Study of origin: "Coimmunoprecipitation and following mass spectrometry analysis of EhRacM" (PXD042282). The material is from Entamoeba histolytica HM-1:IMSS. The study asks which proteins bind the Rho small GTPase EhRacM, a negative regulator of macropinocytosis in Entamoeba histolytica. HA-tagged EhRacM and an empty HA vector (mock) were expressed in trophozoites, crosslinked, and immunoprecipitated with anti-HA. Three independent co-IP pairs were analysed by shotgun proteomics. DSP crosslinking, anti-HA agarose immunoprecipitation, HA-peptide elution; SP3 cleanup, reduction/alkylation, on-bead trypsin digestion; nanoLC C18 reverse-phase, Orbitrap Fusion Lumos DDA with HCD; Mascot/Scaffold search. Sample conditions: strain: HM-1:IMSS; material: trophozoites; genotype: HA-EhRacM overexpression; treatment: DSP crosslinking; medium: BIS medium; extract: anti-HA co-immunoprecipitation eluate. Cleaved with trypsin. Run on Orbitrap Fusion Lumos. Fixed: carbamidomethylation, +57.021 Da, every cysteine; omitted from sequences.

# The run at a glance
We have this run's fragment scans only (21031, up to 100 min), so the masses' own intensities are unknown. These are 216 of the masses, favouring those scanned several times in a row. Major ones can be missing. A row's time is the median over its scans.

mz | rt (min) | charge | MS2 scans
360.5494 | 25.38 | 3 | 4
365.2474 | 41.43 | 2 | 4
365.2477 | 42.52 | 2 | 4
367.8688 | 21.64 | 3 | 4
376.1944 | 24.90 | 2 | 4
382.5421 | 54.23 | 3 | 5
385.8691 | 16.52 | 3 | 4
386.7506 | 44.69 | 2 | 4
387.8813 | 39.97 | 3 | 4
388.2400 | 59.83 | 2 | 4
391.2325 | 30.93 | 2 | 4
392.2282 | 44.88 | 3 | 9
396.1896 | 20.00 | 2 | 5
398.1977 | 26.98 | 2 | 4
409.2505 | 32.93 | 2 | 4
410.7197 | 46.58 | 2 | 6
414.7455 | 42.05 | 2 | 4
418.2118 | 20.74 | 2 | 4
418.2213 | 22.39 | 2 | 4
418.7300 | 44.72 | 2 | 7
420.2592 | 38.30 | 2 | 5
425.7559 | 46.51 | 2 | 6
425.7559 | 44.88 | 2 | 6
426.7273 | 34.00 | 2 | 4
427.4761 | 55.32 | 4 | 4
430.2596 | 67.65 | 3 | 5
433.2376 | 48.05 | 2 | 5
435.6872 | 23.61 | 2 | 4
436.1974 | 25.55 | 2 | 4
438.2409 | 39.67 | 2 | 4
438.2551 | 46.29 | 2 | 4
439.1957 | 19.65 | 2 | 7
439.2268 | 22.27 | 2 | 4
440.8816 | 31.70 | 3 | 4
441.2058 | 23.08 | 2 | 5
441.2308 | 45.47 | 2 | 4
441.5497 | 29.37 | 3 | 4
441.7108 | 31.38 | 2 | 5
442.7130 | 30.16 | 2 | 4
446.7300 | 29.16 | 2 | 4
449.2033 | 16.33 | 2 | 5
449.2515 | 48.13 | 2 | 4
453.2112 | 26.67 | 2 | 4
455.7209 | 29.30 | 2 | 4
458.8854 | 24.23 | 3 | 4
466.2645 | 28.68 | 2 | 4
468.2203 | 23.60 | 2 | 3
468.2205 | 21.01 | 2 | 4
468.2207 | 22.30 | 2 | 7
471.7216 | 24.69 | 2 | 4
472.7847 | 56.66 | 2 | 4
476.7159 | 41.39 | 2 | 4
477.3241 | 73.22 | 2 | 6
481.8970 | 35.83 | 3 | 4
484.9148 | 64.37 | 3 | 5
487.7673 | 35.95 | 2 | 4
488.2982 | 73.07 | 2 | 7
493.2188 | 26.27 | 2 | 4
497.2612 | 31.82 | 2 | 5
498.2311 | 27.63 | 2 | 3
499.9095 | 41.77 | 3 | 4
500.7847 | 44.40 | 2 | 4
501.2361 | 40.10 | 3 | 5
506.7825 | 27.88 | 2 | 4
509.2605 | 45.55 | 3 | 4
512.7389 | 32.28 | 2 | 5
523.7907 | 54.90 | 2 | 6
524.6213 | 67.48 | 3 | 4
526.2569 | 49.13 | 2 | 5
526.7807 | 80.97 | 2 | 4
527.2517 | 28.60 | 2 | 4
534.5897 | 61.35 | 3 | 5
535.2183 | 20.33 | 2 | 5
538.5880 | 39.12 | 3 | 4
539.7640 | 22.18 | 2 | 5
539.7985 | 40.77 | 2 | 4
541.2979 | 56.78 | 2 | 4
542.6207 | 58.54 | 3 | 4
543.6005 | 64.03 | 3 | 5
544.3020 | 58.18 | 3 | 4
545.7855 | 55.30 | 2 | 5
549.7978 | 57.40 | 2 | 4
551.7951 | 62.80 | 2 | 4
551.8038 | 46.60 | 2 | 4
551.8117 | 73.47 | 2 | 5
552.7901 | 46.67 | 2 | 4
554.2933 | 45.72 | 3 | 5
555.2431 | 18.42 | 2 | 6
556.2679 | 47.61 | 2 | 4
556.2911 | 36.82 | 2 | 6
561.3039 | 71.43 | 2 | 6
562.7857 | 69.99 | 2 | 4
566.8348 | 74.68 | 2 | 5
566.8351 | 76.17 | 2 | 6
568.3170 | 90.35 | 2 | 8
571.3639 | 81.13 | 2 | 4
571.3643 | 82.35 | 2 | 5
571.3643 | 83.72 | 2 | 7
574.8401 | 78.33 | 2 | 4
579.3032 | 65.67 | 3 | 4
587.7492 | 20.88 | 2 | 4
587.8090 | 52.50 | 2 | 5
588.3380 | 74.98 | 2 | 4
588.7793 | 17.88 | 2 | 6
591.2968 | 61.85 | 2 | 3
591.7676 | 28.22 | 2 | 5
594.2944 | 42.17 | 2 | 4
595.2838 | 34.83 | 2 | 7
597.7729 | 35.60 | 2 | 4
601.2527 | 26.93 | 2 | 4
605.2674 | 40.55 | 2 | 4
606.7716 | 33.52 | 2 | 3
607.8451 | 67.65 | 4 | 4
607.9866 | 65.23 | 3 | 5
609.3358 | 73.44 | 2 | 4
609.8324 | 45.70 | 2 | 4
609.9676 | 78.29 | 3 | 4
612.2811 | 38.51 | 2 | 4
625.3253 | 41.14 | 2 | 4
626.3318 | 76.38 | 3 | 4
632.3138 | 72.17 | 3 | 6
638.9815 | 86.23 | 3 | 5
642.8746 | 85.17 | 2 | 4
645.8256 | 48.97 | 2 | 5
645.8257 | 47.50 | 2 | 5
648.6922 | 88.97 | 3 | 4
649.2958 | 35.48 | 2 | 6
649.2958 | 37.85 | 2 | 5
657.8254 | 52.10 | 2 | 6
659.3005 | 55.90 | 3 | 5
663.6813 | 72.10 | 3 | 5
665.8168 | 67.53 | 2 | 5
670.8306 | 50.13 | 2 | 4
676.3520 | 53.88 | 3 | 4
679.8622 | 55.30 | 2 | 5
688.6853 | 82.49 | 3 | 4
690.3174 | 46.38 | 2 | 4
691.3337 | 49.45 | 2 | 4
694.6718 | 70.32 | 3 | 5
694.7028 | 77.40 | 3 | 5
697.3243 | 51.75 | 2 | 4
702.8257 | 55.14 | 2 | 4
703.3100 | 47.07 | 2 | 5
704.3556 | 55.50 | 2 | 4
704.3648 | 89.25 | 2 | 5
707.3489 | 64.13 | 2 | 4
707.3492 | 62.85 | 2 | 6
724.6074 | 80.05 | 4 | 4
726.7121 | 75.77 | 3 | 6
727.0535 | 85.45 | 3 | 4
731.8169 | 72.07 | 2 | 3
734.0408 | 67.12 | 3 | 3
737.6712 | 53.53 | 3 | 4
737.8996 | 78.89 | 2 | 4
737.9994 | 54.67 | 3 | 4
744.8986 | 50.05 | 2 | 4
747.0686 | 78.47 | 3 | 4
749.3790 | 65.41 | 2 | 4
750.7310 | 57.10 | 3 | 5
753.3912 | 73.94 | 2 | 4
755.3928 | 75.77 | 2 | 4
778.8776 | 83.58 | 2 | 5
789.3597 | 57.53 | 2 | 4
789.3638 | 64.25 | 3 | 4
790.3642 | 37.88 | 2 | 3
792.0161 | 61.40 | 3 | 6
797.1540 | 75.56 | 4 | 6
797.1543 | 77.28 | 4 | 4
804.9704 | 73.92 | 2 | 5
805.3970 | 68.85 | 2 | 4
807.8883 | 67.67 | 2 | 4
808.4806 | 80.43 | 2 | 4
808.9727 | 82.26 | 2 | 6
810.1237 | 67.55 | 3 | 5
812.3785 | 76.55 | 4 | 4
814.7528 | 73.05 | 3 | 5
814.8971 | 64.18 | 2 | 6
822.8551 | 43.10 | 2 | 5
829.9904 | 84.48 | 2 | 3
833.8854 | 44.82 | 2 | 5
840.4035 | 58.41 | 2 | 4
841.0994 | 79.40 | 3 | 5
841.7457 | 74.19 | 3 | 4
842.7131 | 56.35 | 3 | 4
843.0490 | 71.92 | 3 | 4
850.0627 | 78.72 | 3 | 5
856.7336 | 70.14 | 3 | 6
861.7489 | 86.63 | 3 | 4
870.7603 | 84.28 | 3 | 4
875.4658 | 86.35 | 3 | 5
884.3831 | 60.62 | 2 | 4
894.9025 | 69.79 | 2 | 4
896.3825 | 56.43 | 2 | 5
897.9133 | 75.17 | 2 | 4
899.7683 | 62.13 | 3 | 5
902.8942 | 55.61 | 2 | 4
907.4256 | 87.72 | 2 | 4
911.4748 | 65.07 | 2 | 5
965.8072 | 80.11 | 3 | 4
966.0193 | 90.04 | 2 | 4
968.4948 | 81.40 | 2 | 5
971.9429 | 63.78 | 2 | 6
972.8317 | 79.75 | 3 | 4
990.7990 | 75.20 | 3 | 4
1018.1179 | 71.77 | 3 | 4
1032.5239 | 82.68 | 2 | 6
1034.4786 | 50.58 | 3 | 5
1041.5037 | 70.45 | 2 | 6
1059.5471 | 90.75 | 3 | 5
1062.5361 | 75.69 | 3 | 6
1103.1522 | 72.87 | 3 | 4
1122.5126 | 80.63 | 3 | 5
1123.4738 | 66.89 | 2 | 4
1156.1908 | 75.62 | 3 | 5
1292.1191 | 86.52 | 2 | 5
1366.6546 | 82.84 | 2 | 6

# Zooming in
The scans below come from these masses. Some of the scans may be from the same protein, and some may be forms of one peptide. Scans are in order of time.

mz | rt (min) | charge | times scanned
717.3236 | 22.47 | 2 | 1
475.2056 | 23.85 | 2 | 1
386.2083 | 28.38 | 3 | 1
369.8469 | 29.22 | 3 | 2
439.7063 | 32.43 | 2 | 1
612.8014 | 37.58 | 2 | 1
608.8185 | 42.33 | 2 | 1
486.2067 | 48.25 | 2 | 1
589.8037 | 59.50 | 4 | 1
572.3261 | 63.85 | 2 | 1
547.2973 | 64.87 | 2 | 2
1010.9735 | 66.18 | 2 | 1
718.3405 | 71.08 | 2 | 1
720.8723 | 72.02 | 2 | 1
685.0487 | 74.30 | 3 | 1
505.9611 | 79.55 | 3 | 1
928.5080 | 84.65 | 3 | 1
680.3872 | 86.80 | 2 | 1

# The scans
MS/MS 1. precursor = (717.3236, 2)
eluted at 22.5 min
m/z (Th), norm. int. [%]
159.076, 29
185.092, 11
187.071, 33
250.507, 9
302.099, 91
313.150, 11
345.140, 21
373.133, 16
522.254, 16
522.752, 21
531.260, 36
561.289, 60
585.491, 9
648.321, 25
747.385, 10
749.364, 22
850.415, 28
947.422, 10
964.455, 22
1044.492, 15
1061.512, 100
Peaks accounted for:
561.289	y5
648.321	y6
749.364	y7
850.415	y8
964.455	y9
1061.512	y10
531.260	y10++
187.071	b2
302.099	b3
373.133	b4
1044.492	y10-NH3
522.254	y10-H2O++
159.076	a2
345.140	a4
185.092	internal SP
313.150	internal PNT
Interpretation: GEDAPNTTSPSTEK, probability 99%

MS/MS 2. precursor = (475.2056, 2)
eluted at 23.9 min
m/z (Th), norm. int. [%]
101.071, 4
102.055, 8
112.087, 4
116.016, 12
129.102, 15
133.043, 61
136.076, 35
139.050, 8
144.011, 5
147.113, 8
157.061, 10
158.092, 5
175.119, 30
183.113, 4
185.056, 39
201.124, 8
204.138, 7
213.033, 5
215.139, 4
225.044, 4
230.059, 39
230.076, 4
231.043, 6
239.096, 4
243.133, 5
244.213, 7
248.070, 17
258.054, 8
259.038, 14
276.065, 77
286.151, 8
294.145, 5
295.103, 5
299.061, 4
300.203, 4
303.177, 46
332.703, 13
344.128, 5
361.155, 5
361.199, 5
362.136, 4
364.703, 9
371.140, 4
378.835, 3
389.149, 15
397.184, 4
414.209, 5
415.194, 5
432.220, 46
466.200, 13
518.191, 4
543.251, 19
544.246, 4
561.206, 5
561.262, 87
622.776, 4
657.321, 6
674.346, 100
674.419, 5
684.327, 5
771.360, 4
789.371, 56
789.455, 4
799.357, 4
Peaks accounted for:
175.119	y1
303.177	y2
432.220	y3
561.262	y4
674.346	y5
789.371	y6
276.065	b2
389.149	b3
518.191	b4
158.092	y1-NH3
286.151	y2-NH3
414.209	y3-H2O
415.194	y3-NH3
543.251	y4-H2O
657.321	y5-NH3
771.360	y6-H2O
258.054	b2-H2O
371.140	b3-H2O
133.043	a1
248.070	a2
361.155	a3
466.200	precursor-H2O++
215.139	internal LE-CO
243.133	internal LE
101.071	imm. Q
102.055	imm. E
112.087	imm. R-NH3
Interpretation: CDLEEQR, probability 99%

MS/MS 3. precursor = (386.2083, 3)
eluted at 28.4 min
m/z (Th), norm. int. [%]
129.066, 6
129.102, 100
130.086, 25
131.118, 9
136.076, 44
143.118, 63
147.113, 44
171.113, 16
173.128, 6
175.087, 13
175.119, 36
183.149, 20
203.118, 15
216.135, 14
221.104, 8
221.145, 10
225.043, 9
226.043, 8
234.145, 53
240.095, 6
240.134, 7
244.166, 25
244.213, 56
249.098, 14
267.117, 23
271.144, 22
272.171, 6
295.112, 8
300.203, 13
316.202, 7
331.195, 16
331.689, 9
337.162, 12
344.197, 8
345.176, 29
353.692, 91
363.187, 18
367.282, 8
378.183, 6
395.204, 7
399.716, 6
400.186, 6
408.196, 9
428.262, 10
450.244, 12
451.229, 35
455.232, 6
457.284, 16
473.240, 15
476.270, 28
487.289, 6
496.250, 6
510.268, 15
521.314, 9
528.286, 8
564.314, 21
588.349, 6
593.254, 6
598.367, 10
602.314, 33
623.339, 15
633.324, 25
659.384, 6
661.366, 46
Peaks accounted for:
175.119	y1
451.229	y3
564.314	y4
661.366	y5
399.716	y6++
528.286	y8++
496.250	b4
455.232	y7-H2O++
331.195	a3
395.204	internal KEH
Interpretation: TKEHPIFER, probability 99%

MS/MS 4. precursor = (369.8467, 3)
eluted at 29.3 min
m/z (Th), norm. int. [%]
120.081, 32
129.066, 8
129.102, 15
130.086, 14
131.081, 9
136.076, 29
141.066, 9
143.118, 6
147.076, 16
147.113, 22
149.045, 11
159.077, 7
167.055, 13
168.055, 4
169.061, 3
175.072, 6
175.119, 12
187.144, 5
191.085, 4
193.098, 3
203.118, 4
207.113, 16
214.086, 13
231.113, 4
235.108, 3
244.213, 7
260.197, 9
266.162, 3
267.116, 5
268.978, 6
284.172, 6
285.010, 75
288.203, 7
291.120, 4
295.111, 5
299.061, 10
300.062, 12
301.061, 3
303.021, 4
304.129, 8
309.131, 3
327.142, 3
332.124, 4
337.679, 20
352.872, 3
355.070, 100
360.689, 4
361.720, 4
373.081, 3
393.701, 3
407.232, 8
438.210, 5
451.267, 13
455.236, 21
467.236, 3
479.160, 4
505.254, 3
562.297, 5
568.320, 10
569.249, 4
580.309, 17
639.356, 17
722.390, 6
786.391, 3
Peaks accounted for:
147.113	y1
284.172	y2
455.236	y4
568.320	y5
639.356	y6
786.391	y7
393.701	y7++
467.236	y8++
175.072	b2
129.102	y1-H2O
130.086	y1-NH3
266.162	y2-H2O
438.210	y4-NH3
722.390	y7-CH4SO
304.129	b3-H2O
147.076	a2
309.131	internal GNH
120.081	imm. F
Interpretation: SSFM[+15.9949]AIGNHK, probability 99%

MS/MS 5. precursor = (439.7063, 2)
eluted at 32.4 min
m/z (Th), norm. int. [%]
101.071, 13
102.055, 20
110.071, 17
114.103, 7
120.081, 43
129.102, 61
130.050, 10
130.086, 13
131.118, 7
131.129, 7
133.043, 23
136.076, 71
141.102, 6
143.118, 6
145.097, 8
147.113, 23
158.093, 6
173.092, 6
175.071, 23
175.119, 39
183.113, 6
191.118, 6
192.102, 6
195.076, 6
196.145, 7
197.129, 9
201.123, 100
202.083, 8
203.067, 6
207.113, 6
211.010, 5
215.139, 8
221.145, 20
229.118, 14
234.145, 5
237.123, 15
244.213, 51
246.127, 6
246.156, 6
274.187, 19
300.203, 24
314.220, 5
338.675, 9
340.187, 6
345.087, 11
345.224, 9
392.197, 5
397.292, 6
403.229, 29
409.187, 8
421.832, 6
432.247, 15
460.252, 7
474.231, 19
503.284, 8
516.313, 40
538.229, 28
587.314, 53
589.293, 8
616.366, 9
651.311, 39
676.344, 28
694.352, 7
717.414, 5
Peaks accounted for:
175.119	y1
274.187	y2
403.229	y3
516.313	y4
676.344	y5
338.675	y5++
203.067	b2
158.093	y1-NH3
345.087	b3-H2O
175.071	a2
102.055	imm. E
133.043	imm. C(cam)
Interpretation: DSCLEVR, probability 99%

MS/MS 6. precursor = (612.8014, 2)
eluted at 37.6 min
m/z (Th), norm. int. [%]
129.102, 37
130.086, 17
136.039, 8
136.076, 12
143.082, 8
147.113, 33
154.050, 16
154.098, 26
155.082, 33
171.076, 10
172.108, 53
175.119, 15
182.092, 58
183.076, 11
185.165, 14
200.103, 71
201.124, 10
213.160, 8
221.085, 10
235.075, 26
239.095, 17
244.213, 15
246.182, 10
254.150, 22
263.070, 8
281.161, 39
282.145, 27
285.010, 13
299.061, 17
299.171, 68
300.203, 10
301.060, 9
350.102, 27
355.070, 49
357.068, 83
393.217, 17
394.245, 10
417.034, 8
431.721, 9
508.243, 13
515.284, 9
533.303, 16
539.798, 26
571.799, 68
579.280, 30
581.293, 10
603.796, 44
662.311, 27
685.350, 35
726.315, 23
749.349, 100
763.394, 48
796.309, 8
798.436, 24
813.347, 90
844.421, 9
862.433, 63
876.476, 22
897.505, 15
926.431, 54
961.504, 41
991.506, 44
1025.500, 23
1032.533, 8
Peaks accounted for:
147.113	y1
246.182	y2
393.217	y3
508.243	y4
579.280	y5
726.315	y6
813.347	y7
926.431	y8
1025.500	y9
200.103	b2
299.171	b3
129.102	y1-H2O
130.086	y1-NH3
515.284	y5-CH4SO
749.349	y7-CH4SO
862.433	y8-CH4SO
961.504	y9-CH4SO
1032.533	y10-CH4SO
182.092	b2-H2O
183.076	b2-NH3
281.161	b3-H2O
282.145	b3-NH3
394.245	b4-H2O
172.108	a2
603.796	precursor-H2O++
Interpretation: QAVLSM[+15.9949]ADM[+15.9949]VK, probability 99%
Probably co-isolated: SM[+15.9949]DLTEGSTLR [z=2] - y1 175.119, b2 235.075, b3 350.102, y5 533.303, y7 763.394, y8 876.476, y9 991.506

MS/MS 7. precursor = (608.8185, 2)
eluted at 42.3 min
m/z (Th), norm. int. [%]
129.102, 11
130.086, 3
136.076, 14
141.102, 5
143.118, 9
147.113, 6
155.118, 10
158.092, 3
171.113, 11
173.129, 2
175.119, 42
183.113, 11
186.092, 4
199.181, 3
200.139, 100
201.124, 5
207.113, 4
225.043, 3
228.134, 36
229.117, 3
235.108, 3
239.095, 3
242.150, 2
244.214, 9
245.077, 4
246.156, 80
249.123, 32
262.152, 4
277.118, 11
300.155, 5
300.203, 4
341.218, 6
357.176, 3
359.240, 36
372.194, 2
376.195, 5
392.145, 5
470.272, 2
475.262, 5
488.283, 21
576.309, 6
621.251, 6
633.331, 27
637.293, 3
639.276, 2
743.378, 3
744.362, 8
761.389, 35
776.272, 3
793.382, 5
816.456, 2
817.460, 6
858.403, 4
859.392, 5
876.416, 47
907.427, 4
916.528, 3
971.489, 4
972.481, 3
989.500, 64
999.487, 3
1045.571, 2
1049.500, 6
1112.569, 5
Peaks accounted for:
175.119	y1
262.152	y2
376.195	y3
475.262	y4
576.309	y5
633.331	y6
761.389	y7
876.416	y8
989.500	y9
228.134	b2
341.218	b3
158.092	y1-NH3
743.378	y7-H2O
744.362	y7-NH3
372.194	y7-H2O++
858.403	y8-H2O
859.392	y8-NH3
971.489	y9-H2O
972.481	y9-NH3
200.139	a2
173.129	internal TV-CO
183.113	internal TV-H2O
201.124	internal TV
229.117	internal LD
357.176	internal LDQ
Interpretation: NILDQGTVNSR, probability 99%

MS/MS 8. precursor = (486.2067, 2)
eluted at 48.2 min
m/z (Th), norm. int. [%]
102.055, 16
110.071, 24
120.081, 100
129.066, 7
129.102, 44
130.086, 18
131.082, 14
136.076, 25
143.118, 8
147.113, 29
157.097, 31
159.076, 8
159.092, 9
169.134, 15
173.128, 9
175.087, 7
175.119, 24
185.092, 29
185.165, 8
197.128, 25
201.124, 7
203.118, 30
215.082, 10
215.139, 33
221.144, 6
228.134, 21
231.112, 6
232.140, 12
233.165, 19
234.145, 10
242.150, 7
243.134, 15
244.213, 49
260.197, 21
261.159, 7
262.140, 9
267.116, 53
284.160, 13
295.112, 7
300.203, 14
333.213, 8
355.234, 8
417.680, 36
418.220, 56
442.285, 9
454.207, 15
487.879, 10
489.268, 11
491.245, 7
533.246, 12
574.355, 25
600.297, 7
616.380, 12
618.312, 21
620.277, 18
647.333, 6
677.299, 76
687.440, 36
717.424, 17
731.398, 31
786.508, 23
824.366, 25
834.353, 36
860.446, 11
Peaks accounted for:
175.119	y1
232.140	y2
418.220	y3
533.246	y4
620.277	y5
677.299	y6
824.366	y7
295.112	b2
231.112	b2-CH4SO
267.116	a2
454.207	precursor-CH4SO++
120.081	imm. F
159.092	imm. W
Interpretation: M[+15.9949]FGSDWGR, probability 99%
Probably co-isolated: SPVILQVSK [z=2] - y1 147.113, b2 185.092, y2 234.145, b3 284.160, y3 333.213, y5 574.355, y6 687.440, y7 786.508

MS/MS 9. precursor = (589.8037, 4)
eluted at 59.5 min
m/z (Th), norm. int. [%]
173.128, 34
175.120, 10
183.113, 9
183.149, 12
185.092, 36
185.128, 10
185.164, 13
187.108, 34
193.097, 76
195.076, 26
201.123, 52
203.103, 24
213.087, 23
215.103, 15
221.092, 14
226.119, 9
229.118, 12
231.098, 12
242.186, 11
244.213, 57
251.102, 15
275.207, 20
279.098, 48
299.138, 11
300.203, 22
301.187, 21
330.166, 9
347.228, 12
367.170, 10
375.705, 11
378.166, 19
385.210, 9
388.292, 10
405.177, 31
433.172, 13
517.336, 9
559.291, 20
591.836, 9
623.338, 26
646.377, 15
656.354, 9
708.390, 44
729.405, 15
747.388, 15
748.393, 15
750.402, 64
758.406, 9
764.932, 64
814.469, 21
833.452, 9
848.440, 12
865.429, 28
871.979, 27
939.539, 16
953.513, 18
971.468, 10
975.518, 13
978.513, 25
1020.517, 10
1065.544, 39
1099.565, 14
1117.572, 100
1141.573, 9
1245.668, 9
Peaks accounted for:
275.207	y2
388.292	y3
517.336	y4
646.377	y5
848.440	y7
1020.517	y9
1117.572	y10
559.291	y10++
1245.668	y11
623.338	y11++
708.390	y13++
764.932	y14++
814.469	y15++
871.979	y16++
953.513	y17++
231.098	b2
1099.565	y10-H2O
213.087	b2-H2O
433.172	b4-H2O
203.103	a2
378.166	internal YDV
385.210	internal DVLG
Interpretation: ETGYYDVLGIKPTASDEEIKK, probability 99%

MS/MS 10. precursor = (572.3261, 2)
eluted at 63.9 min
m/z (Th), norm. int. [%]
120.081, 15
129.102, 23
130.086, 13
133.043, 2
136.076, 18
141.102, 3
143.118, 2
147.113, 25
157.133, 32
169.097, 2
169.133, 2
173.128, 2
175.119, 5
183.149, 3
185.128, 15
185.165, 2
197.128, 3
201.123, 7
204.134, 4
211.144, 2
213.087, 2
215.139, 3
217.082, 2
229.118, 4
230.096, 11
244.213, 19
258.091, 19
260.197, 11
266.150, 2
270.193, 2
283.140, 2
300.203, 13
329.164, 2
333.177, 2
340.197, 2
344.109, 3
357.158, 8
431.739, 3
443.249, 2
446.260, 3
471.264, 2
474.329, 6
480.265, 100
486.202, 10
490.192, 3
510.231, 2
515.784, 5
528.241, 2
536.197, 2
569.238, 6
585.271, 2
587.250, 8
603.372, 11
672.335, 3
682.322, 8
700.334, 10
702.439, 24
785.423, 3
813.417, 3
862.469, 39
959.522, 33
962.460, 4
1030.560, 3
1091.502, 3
Peaks accounted for:
147.113	y1
260.197	y2
474.329	y4
603.372	y5
702.439	y6
862.469	y7
431.739	y7++
959.522	y8
480.265	y8++
1030.560	y9
515.784	y9++
185.128	b2
129.102	y1-H2O
130.086	y1-NH3
471.264	y8-H2O++
157.133	a2
141.102	internal AP-CO
169.097	internal AP
197.128	internal TL-H2O
201.123	internal VE-CO
215.139	internal TL
229.118	internal VE
230.096	internal PC-CO
258.091	internal PC
357.158	internal PCV
443.249	internal VETL
486.202	internal PCVE
587.250	internal PCVET
700.334	internal PCVETL
133.043	imm. C(cam)
Interpretation: IAPCVETLLK, probability 99%

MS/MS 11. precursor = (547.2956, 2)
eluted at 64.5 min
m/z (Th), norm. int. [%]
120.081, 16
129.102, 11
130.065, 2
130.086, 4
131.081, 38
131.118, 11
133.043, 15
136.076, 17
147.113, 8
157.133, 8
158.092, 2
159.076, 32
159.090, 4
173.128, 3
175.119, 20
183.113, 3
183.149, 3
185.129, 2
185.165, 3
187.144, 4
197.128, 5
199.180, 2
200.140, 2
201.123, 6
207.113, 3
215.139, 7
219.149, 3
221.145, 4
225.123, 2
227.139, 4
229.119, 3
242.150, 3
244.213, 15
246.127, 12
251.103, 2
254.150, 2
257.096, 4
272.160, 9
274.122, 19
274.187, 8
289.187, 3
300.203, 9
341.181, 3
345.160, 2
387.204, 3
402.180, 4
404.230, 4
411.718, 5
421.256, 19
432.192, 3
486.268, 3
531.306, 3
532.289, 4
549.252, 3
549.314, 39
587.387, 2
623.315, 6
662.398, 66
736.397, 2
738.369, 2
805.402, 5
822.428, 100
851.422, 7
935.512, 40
Peaks accounted for:
175.119	y1
274.187	y2
421.256	y3
549.314	y4
662.398	y5
822.428	y6
411.718	y6++
935.512	y7
159.076	b2
272.160	b3
432.192	b4
158.092	y1-NH3
404.230	y3-NH3
531.306	y4-H2O
532.289	y4-NH3
805.402	y6-NH3
254.150	b3-H2O
131.081	a2
157.133	internal AL-CO
185.129	internal AL
242.150	internal LQ
246.127	internal LC-CO
274.122	internal LC
345.160	internal ALC
387.204	internal LCL
402.180	internal CLQ
549.252	internal CLQF
120.081	imm. F
133.043	imm. C(cam)
Interpretation: SALCLQFVR, probability 99%

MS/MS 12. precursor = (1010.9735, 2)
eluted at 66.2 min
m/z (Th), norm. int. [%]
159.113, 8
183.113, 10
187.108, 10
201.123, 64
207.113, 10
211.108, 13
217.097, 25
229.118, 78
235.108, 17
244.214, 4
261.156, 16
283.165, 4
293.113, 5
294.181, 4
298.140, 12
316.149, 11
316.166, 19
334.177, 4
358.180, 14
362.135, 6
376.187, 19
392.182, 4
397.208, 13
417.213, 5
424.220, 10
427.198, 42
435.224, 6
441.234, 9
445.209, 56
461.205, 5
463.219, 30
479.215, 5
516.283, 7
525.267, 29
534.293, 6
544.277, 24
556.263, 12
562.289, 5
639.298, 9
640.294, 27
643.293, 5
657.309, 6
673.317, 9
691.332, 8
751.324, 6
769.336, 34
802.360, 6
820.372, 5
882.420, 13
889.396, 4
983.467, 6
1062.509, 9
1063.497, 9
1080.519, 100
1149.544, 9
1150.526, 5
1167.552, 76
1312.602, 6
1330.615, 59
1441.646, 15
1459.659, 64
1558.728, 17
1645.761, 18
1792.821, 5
Peaks accounted for:
261.156	y2
424.220	y3
525.267	y4
640.294	y5
769.336	y6
882.420	y7
983.467	y8
1080.519	y9
1167.552	y10
1330.615	y11
1459.659	y12
1558.728	y13
1645.761	y14
1792.821	y15
229.118	b2
376.187	b3
463.219	b4
562.289	b5
691.332	b6
751.324	y6-H2O
1062.509	y9-H2O
1063.497	y9-NH3
1149.544	y10-H2O
1150.526	y10-NH3
1312.602	y11-H2O
1441.646	y12-H2O
211.108	b2-H2O
358.180	b3-H2O
445.209	b4-H2O
544.277	b5-H2O
673.317	b6-H2O
201.123	a2
435.224	a4
534.293	a5
159.113	internal SV-CO
187.108	internal SV
207.113	internal FS-CO
217.097	internal FS-H2O
235.108	internal FS
293.113	internal EY
298.140	internal SVE-H2O
316.149	internal SVE
316.166	internal VFS-H2O
334.177	internal VFS
392.182	internal VEY
441.234	internal PTIE
479.215	internal SVEY
556.263	internal PTIED
657.309	internal PTIEDT
Interpretation: EVFSVEYSPTIEDTYNK, probability 99%

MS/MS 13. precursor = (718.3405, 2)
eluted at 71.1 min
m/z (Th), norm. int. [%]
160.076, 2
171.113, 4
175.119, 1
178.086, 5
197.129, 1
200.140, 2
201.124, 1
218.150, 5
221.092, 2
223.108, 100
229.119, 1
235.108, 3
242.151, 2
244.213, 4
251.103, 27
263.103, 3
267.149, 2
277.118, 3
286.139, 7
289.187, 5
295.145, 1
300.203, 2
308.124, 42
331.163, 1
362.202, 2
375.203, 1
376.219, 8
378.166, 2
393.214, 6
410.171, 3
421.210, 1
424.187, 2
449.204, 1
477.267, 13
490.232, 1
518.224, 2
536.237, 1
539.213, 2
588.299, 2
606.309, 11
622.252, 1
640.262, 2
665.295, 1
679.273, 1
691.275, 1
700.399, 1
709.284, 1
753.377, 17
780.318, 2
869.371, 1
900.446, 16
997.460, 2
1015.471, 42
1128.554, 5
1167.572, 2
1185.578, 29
Peaks accounted for:
218.150	y2
289.187	y3
376.219	y4
477.267	y5
606.309	y6
753.377	y7
900.446	y8
1015.471	y9
1128.554	y10
1185.578	y11
251.103	b2
308.124	b3
421.210	b4
536.237	b5
200.140	y2-H2O
201.124	y2-NH3
588.299	y6-H2O
295.145	y6-NH3++
997.460	y9-H2O
1167.572	y11-H2O
518.224	b5-H2O
665.295	b6-H2O
223.108	a2
393.214	a4
171.113	internal GI
221.092	internal YG
229.119	internal ID
235.108	internal DF-CO
263.103	internal DF
277.118	internal FE
286.139	internal GID
331.163	internal TSAA
378.166	internal FET
410.171	internal DFF
424.187	internal FFE
449.204	internal YGID
539.213	internal DFFE
Interpretation: SYGIDFFETSAAK, probability 99%

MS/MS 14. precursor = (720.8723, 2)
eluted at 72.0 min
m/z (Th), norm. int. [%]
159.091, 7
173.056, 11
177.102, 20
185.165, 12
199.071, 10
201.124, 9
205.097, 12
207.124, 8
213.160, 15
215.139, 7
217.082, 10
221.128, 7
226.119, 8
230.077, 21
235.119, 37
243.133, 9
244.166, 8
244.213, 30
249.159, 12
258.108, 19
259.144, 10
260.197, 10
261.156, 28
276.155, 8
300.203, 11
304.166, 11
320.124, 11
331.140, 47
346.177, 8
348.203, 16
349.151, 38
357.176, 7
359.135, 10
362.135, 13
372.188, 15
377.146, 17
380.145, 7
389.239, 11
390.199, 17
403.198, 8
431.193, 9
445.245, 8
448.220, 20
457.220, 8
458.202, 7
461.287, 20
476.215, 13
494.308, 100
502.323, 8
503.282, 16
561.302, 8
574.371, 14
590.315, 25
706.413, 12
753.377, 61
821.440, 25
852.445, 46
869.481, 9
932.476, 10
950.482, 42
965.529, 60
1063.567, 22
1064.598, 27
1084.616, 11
Peaks accounted for:
261.156	y2
390.199	y3
503.282	y4
590.315	y5
753.377	y6
852.445	y7
965.529	y8
1064.598	y9
173.056	b2
230.077	b3
377.146	b4
476.215	b5
372.188	y3-H2O
359.135	b4-H2O
458.202	b5-H2O
349.151	a4
448.220	a5
304.166	internal GFV
320.124	internal DGF
357.176	internal IEN
Interpretation: GDGFVLVYSIENK, probability 99%
Probably co-isolated: ESYLEDGFLLEK [z=2] - b2 217.082, y2 276.155, b3 380.145, y3 389.239, y4 502.323, y6 706.413, y7 821.440, y8 950.482, y9 1063.567

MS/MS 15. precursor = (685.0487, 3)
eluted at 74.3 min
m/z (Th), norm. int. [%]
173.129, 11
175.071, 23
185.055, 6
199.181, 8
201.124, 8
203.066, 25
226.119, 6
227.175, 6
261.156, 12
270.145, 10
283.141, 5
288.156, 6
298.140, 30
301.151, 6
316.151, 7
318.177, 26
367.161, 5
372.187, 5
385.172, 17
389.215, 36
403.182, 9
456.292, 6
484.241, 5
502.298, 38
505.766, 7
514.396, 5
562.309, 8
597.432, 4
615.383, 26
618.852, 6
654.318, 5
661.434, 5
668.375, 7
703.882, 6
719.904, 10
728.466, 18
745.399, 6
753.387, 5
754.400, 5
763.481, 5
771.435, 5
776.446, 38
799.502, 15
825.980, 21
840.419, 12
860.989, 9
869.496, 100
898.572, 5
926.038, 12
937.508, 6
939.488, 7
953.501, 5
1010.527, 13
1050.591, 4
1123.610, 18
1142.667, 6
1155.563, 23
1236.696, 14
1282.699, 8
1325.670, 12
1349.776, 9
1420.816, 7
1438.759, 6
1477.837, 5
Peaks accounted for:
261.156	y2
318.177	y3
389.215	y4
502.298	y5
615.383	y6
728.466	y7
799.502	y8
898.572	y9
1282.699	y13
719.904	y14++
776.446	y15++
825.980	y16++
869.496	y17++
926.038	y18++
203.066	b2
316.151	b3
403.182	b4
771.435	b7
1155.563	b11
1325.670	b13
1438.759	b14
301.151	y3-NH3
372.187	y4-NH3
860.989	y17-NH3++
185.055	b2-H2O
298.140	b3-H2O
385.172	b4-H2O
484.241	b5-H2O
175.071	a2
288.156	a3
173.129	internal SI-CO
199.181	internal LI-CO
201.124	internal SI
227.175	internal LI
456.292	internal SVIR
Interpretation: DSISVIRPDGDVALILAGNK, probability 99%

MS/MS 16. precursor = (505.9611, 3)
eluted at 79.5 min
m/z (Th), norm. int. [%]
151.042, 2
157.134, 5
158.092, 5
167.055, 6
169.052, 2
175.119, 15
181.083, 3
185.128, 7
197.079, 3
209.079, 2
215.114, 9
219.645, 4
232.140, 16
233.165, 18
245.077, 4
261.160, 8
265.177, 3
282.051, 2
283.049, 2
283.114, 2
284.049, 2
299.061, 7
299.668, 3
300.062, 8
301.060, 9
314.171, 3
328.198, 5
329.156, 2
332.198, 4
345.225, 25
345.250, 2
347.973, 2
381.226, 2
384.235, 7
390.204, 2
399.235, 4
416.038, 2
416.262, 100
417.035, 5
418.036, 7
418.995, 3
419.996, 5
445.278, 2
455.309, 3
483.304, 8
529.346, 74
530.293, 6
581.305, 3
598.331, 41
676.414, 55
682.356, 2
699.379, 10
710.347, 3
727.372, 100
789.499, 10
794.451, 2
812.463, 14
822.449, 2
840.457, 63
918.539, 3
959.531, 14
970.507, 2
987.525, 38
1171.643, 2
Peaks accounted for:
175.119	y1
232.140	y2
345.225	y3
416.262	y4
529.346	y5
265.177	y5++
676.414	y6
789.499	y7
918.539	y8
384.235	b3
483.304	b4
598.331	b5
299.668	b5++
727.372	b6
840.457	b7
987.525	b8
1171.643	b10
158.092	y1-NH3
215.114	y2-NH3
328.198	y3-NH3
399.235	y4-NH3
581.305	b5-NH3
710.347	b6-NH3
822.449	b7-H2O
970.507	b8-NH3
455.309	a4
699.379	a6
812.463	a7
959.531	a8
157.134	internal IA-CO
185.128	internal IA
233.165	internal LF-CO
245.077	internal DE
261.160	internal LF
332.198	internal FIA
390.204	internal ELF
445.278	internal LFIA
Interpretation: RINVDELFIALGR, probability 99%

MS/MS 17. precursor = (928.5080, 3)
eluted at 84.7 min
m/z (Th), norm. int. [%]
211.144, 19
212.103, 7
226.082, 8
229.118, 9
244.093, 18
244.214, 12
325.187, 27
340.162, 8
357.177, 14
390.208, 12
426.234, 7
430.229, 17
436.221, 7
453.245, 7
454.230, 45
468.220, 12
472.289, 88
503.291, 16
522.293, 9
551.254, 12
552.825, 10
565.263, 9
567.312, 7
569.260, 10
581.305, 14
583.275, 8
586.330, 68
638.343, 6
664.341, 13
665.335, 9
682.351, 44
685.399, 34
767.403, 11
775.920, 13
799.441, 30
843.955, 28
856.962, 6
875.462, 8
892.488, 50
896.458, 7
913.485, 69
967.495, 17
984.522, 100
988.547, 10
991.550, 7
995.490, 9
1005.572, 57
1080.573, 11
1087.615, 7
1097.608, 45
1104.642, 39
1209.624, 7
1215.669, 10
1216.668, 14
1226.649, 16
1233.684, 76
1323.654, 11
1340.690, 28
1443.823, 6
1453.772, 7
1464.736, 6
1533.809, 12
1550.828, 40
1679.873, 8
Peaks accounted for:
472.289	y4
586.330	y5
685.399	y6
799.441	y7
913.485	y8
984.522	y9
1097.608	y10
1226.649	y11
1340.690	y12
1453.772	y13
1550.828	y14
775.920	y14++
1679.873	y15
211.144	b2
325.187	b3
453.245	b4
581.305	b5
682.351	b6
892.488	b8
1005.572	b9
1104.642	b10
1233.684	b11
1443.823	b13
896.458	y8-NH3
967.495	y9-NH3
1080.573	y10-NH3
1209.624	y11-NH3
1323.654	y12-NH3
1533.809	y14-NH3
767.403	y14-NH3++
436.221	b4-NH3
664.341	b6-H2O
875.462	b8-NH3
988.547	b9-NH3
1087.615	b10-NH3
1215.669	b11-H2O
212.103	internal PN
226.082	internal NE-H2O
229.118	internal VE
244.093	internal NE
340.162	internal PNQ
357.177	internal LNE
454.230	internal EPLN
468.220	internal PNQQ
567.312	internal PLNEL
1216.668	b11-H2O 13C
Interpretation: LPNQQTPLLVEPLNELANNVNPSIR, probability 98%

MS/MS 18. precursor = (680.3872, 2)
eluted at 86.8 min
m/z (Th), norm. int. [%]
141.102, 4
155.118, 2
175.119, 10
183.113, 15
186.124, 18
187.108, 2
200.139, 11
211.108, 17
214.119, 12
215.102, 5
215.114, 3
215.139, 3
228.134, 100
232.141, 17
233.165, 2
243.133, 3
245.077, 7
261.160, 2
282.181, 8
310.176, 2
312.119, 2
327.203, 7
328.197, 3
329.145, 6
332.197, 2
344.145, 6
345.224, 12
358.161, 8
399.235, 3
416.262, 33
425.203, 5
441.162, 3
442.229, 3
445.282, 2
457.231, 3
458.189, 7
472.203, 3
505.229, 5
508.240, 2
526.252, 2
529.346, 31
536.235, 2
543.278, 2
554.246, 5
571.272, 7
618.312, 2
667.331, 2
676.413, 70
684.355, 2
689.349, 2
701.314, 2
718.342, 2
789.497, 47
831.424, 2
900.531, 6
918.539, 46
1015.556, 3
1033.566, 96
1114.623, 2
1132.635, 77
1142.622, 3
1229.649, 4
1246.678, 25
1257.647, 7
Relative to scan 16, this peptide measures about 156.10 Da lighter. Recurring here: that scan's y1, y2, y3, y4, y5, y6, y7 and y8. Shifted by that mass: that scan's b3 to 228.134 (b2 here), b4 to 327.203 (b3 here), b5 to 442.229 (b4 here), b6 to 571.272 (b5 here), b7 to 684.355 (b6 here).
Peaks accounted for:
175.119	y1
232.141	y2
345.224	y3
416.262	y4
529.346	y5
676.413	y6
789.497	y7
918.539	y8
1033.566	y9
1132.635	y10
1246.678	y11
228.134	b2
327.203	b3
442.229	b4
571.272	b5
684.355	b6
831.424	b7
215.114	y2-NH3
328.197	y3-NH3
399.235	y4-NH3
900.531	y8-H2O
1114.623	y10-H2O
1229.649	y11-NH3
211.108	b2-NH3
310.176	b3-NH3
425.203	b4-NH3
554.246	b5-NH3
667.331	b6-NH3
200.139	a2
543.278	a5
186.124	internal NV-CO
187.108	internal VD-CO
214.119	internal NV
215.102	internal VD
215.139	internal EL-CO
233.165	internal LF-CO
243.133	internal EL
245.077	internal DE
261.160	internal LF
329.145	internal NVD
332.197	internal FIA
344.145	internal VDE
358.161	internal DEL
445.282	internal LFIA
457.231	internal VDEL
458.189	internal NVDE
505.229	internal DELF
Interpretation: INVDELFIALGR, probability 99%

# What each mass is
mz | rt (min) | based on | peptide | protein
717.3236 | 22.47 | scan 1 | GEDAPNTTSPSTEK | small monomeric GTPase (C4MA96)
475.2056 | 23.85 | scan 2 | CDLEEQR | small monomeric GTPase (C4MA96)
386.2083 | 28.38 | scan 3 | TKEHPIFER | DnaJ family protein (C4M2K3)
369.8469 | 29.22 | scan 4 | SSFM[+15.9949]AIGNHK | small monomeric GTPase (C4MA96)
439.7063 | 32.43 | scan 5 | DSCLEVR | HEAT repeat domain containing protein (C4LZI8)
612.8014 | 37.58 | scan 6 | QAVLSM[+15.9949]ADM[+15.9949]VK | HEAT repeat domain containing protein (C4LZI8)
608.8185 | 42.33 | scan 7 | NILDQGTVNSR | HEAT repeat domain containing protein (C4LZI8)
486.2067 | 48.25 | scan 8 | M[+15.9949]FGSDWGR | HEAT repeat domain containing protein (C4LZI8)
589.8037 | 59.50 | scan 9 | ETGYYDVLGIKPTASDEEIKK | DnaJ family protein (C4M2K3)
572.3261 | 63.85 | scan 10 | IAPCVETLLK | HEAT repeat domain containing protein (C4LZI8)
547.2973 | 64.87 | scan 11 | SALCLQFVR | small monomeric GTPase (C4MA96)
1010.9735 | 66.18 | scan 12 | EVFSVEYSPTIEDTYNK | small monomeric GTPase (C4MA96)
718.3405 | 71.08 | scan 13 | SYGIDFFETSAAK | small monomeric GTPase (C4MA96)
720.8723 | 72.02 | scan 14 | GDGFVLVYSIENK | small monomeric GTPase (C4MA96)
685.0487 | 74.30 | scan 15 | DSISVIRPDGDVALILAGNK | small monomeric GTPase (C4MA96)
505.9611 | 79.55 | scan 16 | RINVDELFIALGR | small monomeric GTPase (C4MA96)
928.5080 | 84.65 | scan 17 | LPNQQTPLLVEPLNELANNVNPSIR | HEAT repeat domain containing protein (C4LZI8)
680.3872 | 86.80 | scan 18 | INVDELFIALGR | small monomeric GTPase (C4MA96)

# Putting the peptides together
- Scans 1, 2, 4, 11, 12, 13, 14, 15, 16 and 18: 10 peptides of small monomeric GTPase (EHI_198330, C4MA96). These scans cover residues 18-43, 76-125, 138-163 and 172-185 of its 207 residues.
- Scans 3 and 9: 2 peptides of DnaJ family protein (EHI_079720, C4M2K3). These scans cover residues 5-25 and 263-271 of its 416 residues.
- Scans 5, 6, 7, 8, 10 and 17: 6 peptides of HEAT repeat domain containing protein (EHI_124530, C4LZI8). These scans cover residues 44-68, 170-176, 178-196 and 268-288 of its 308 residues.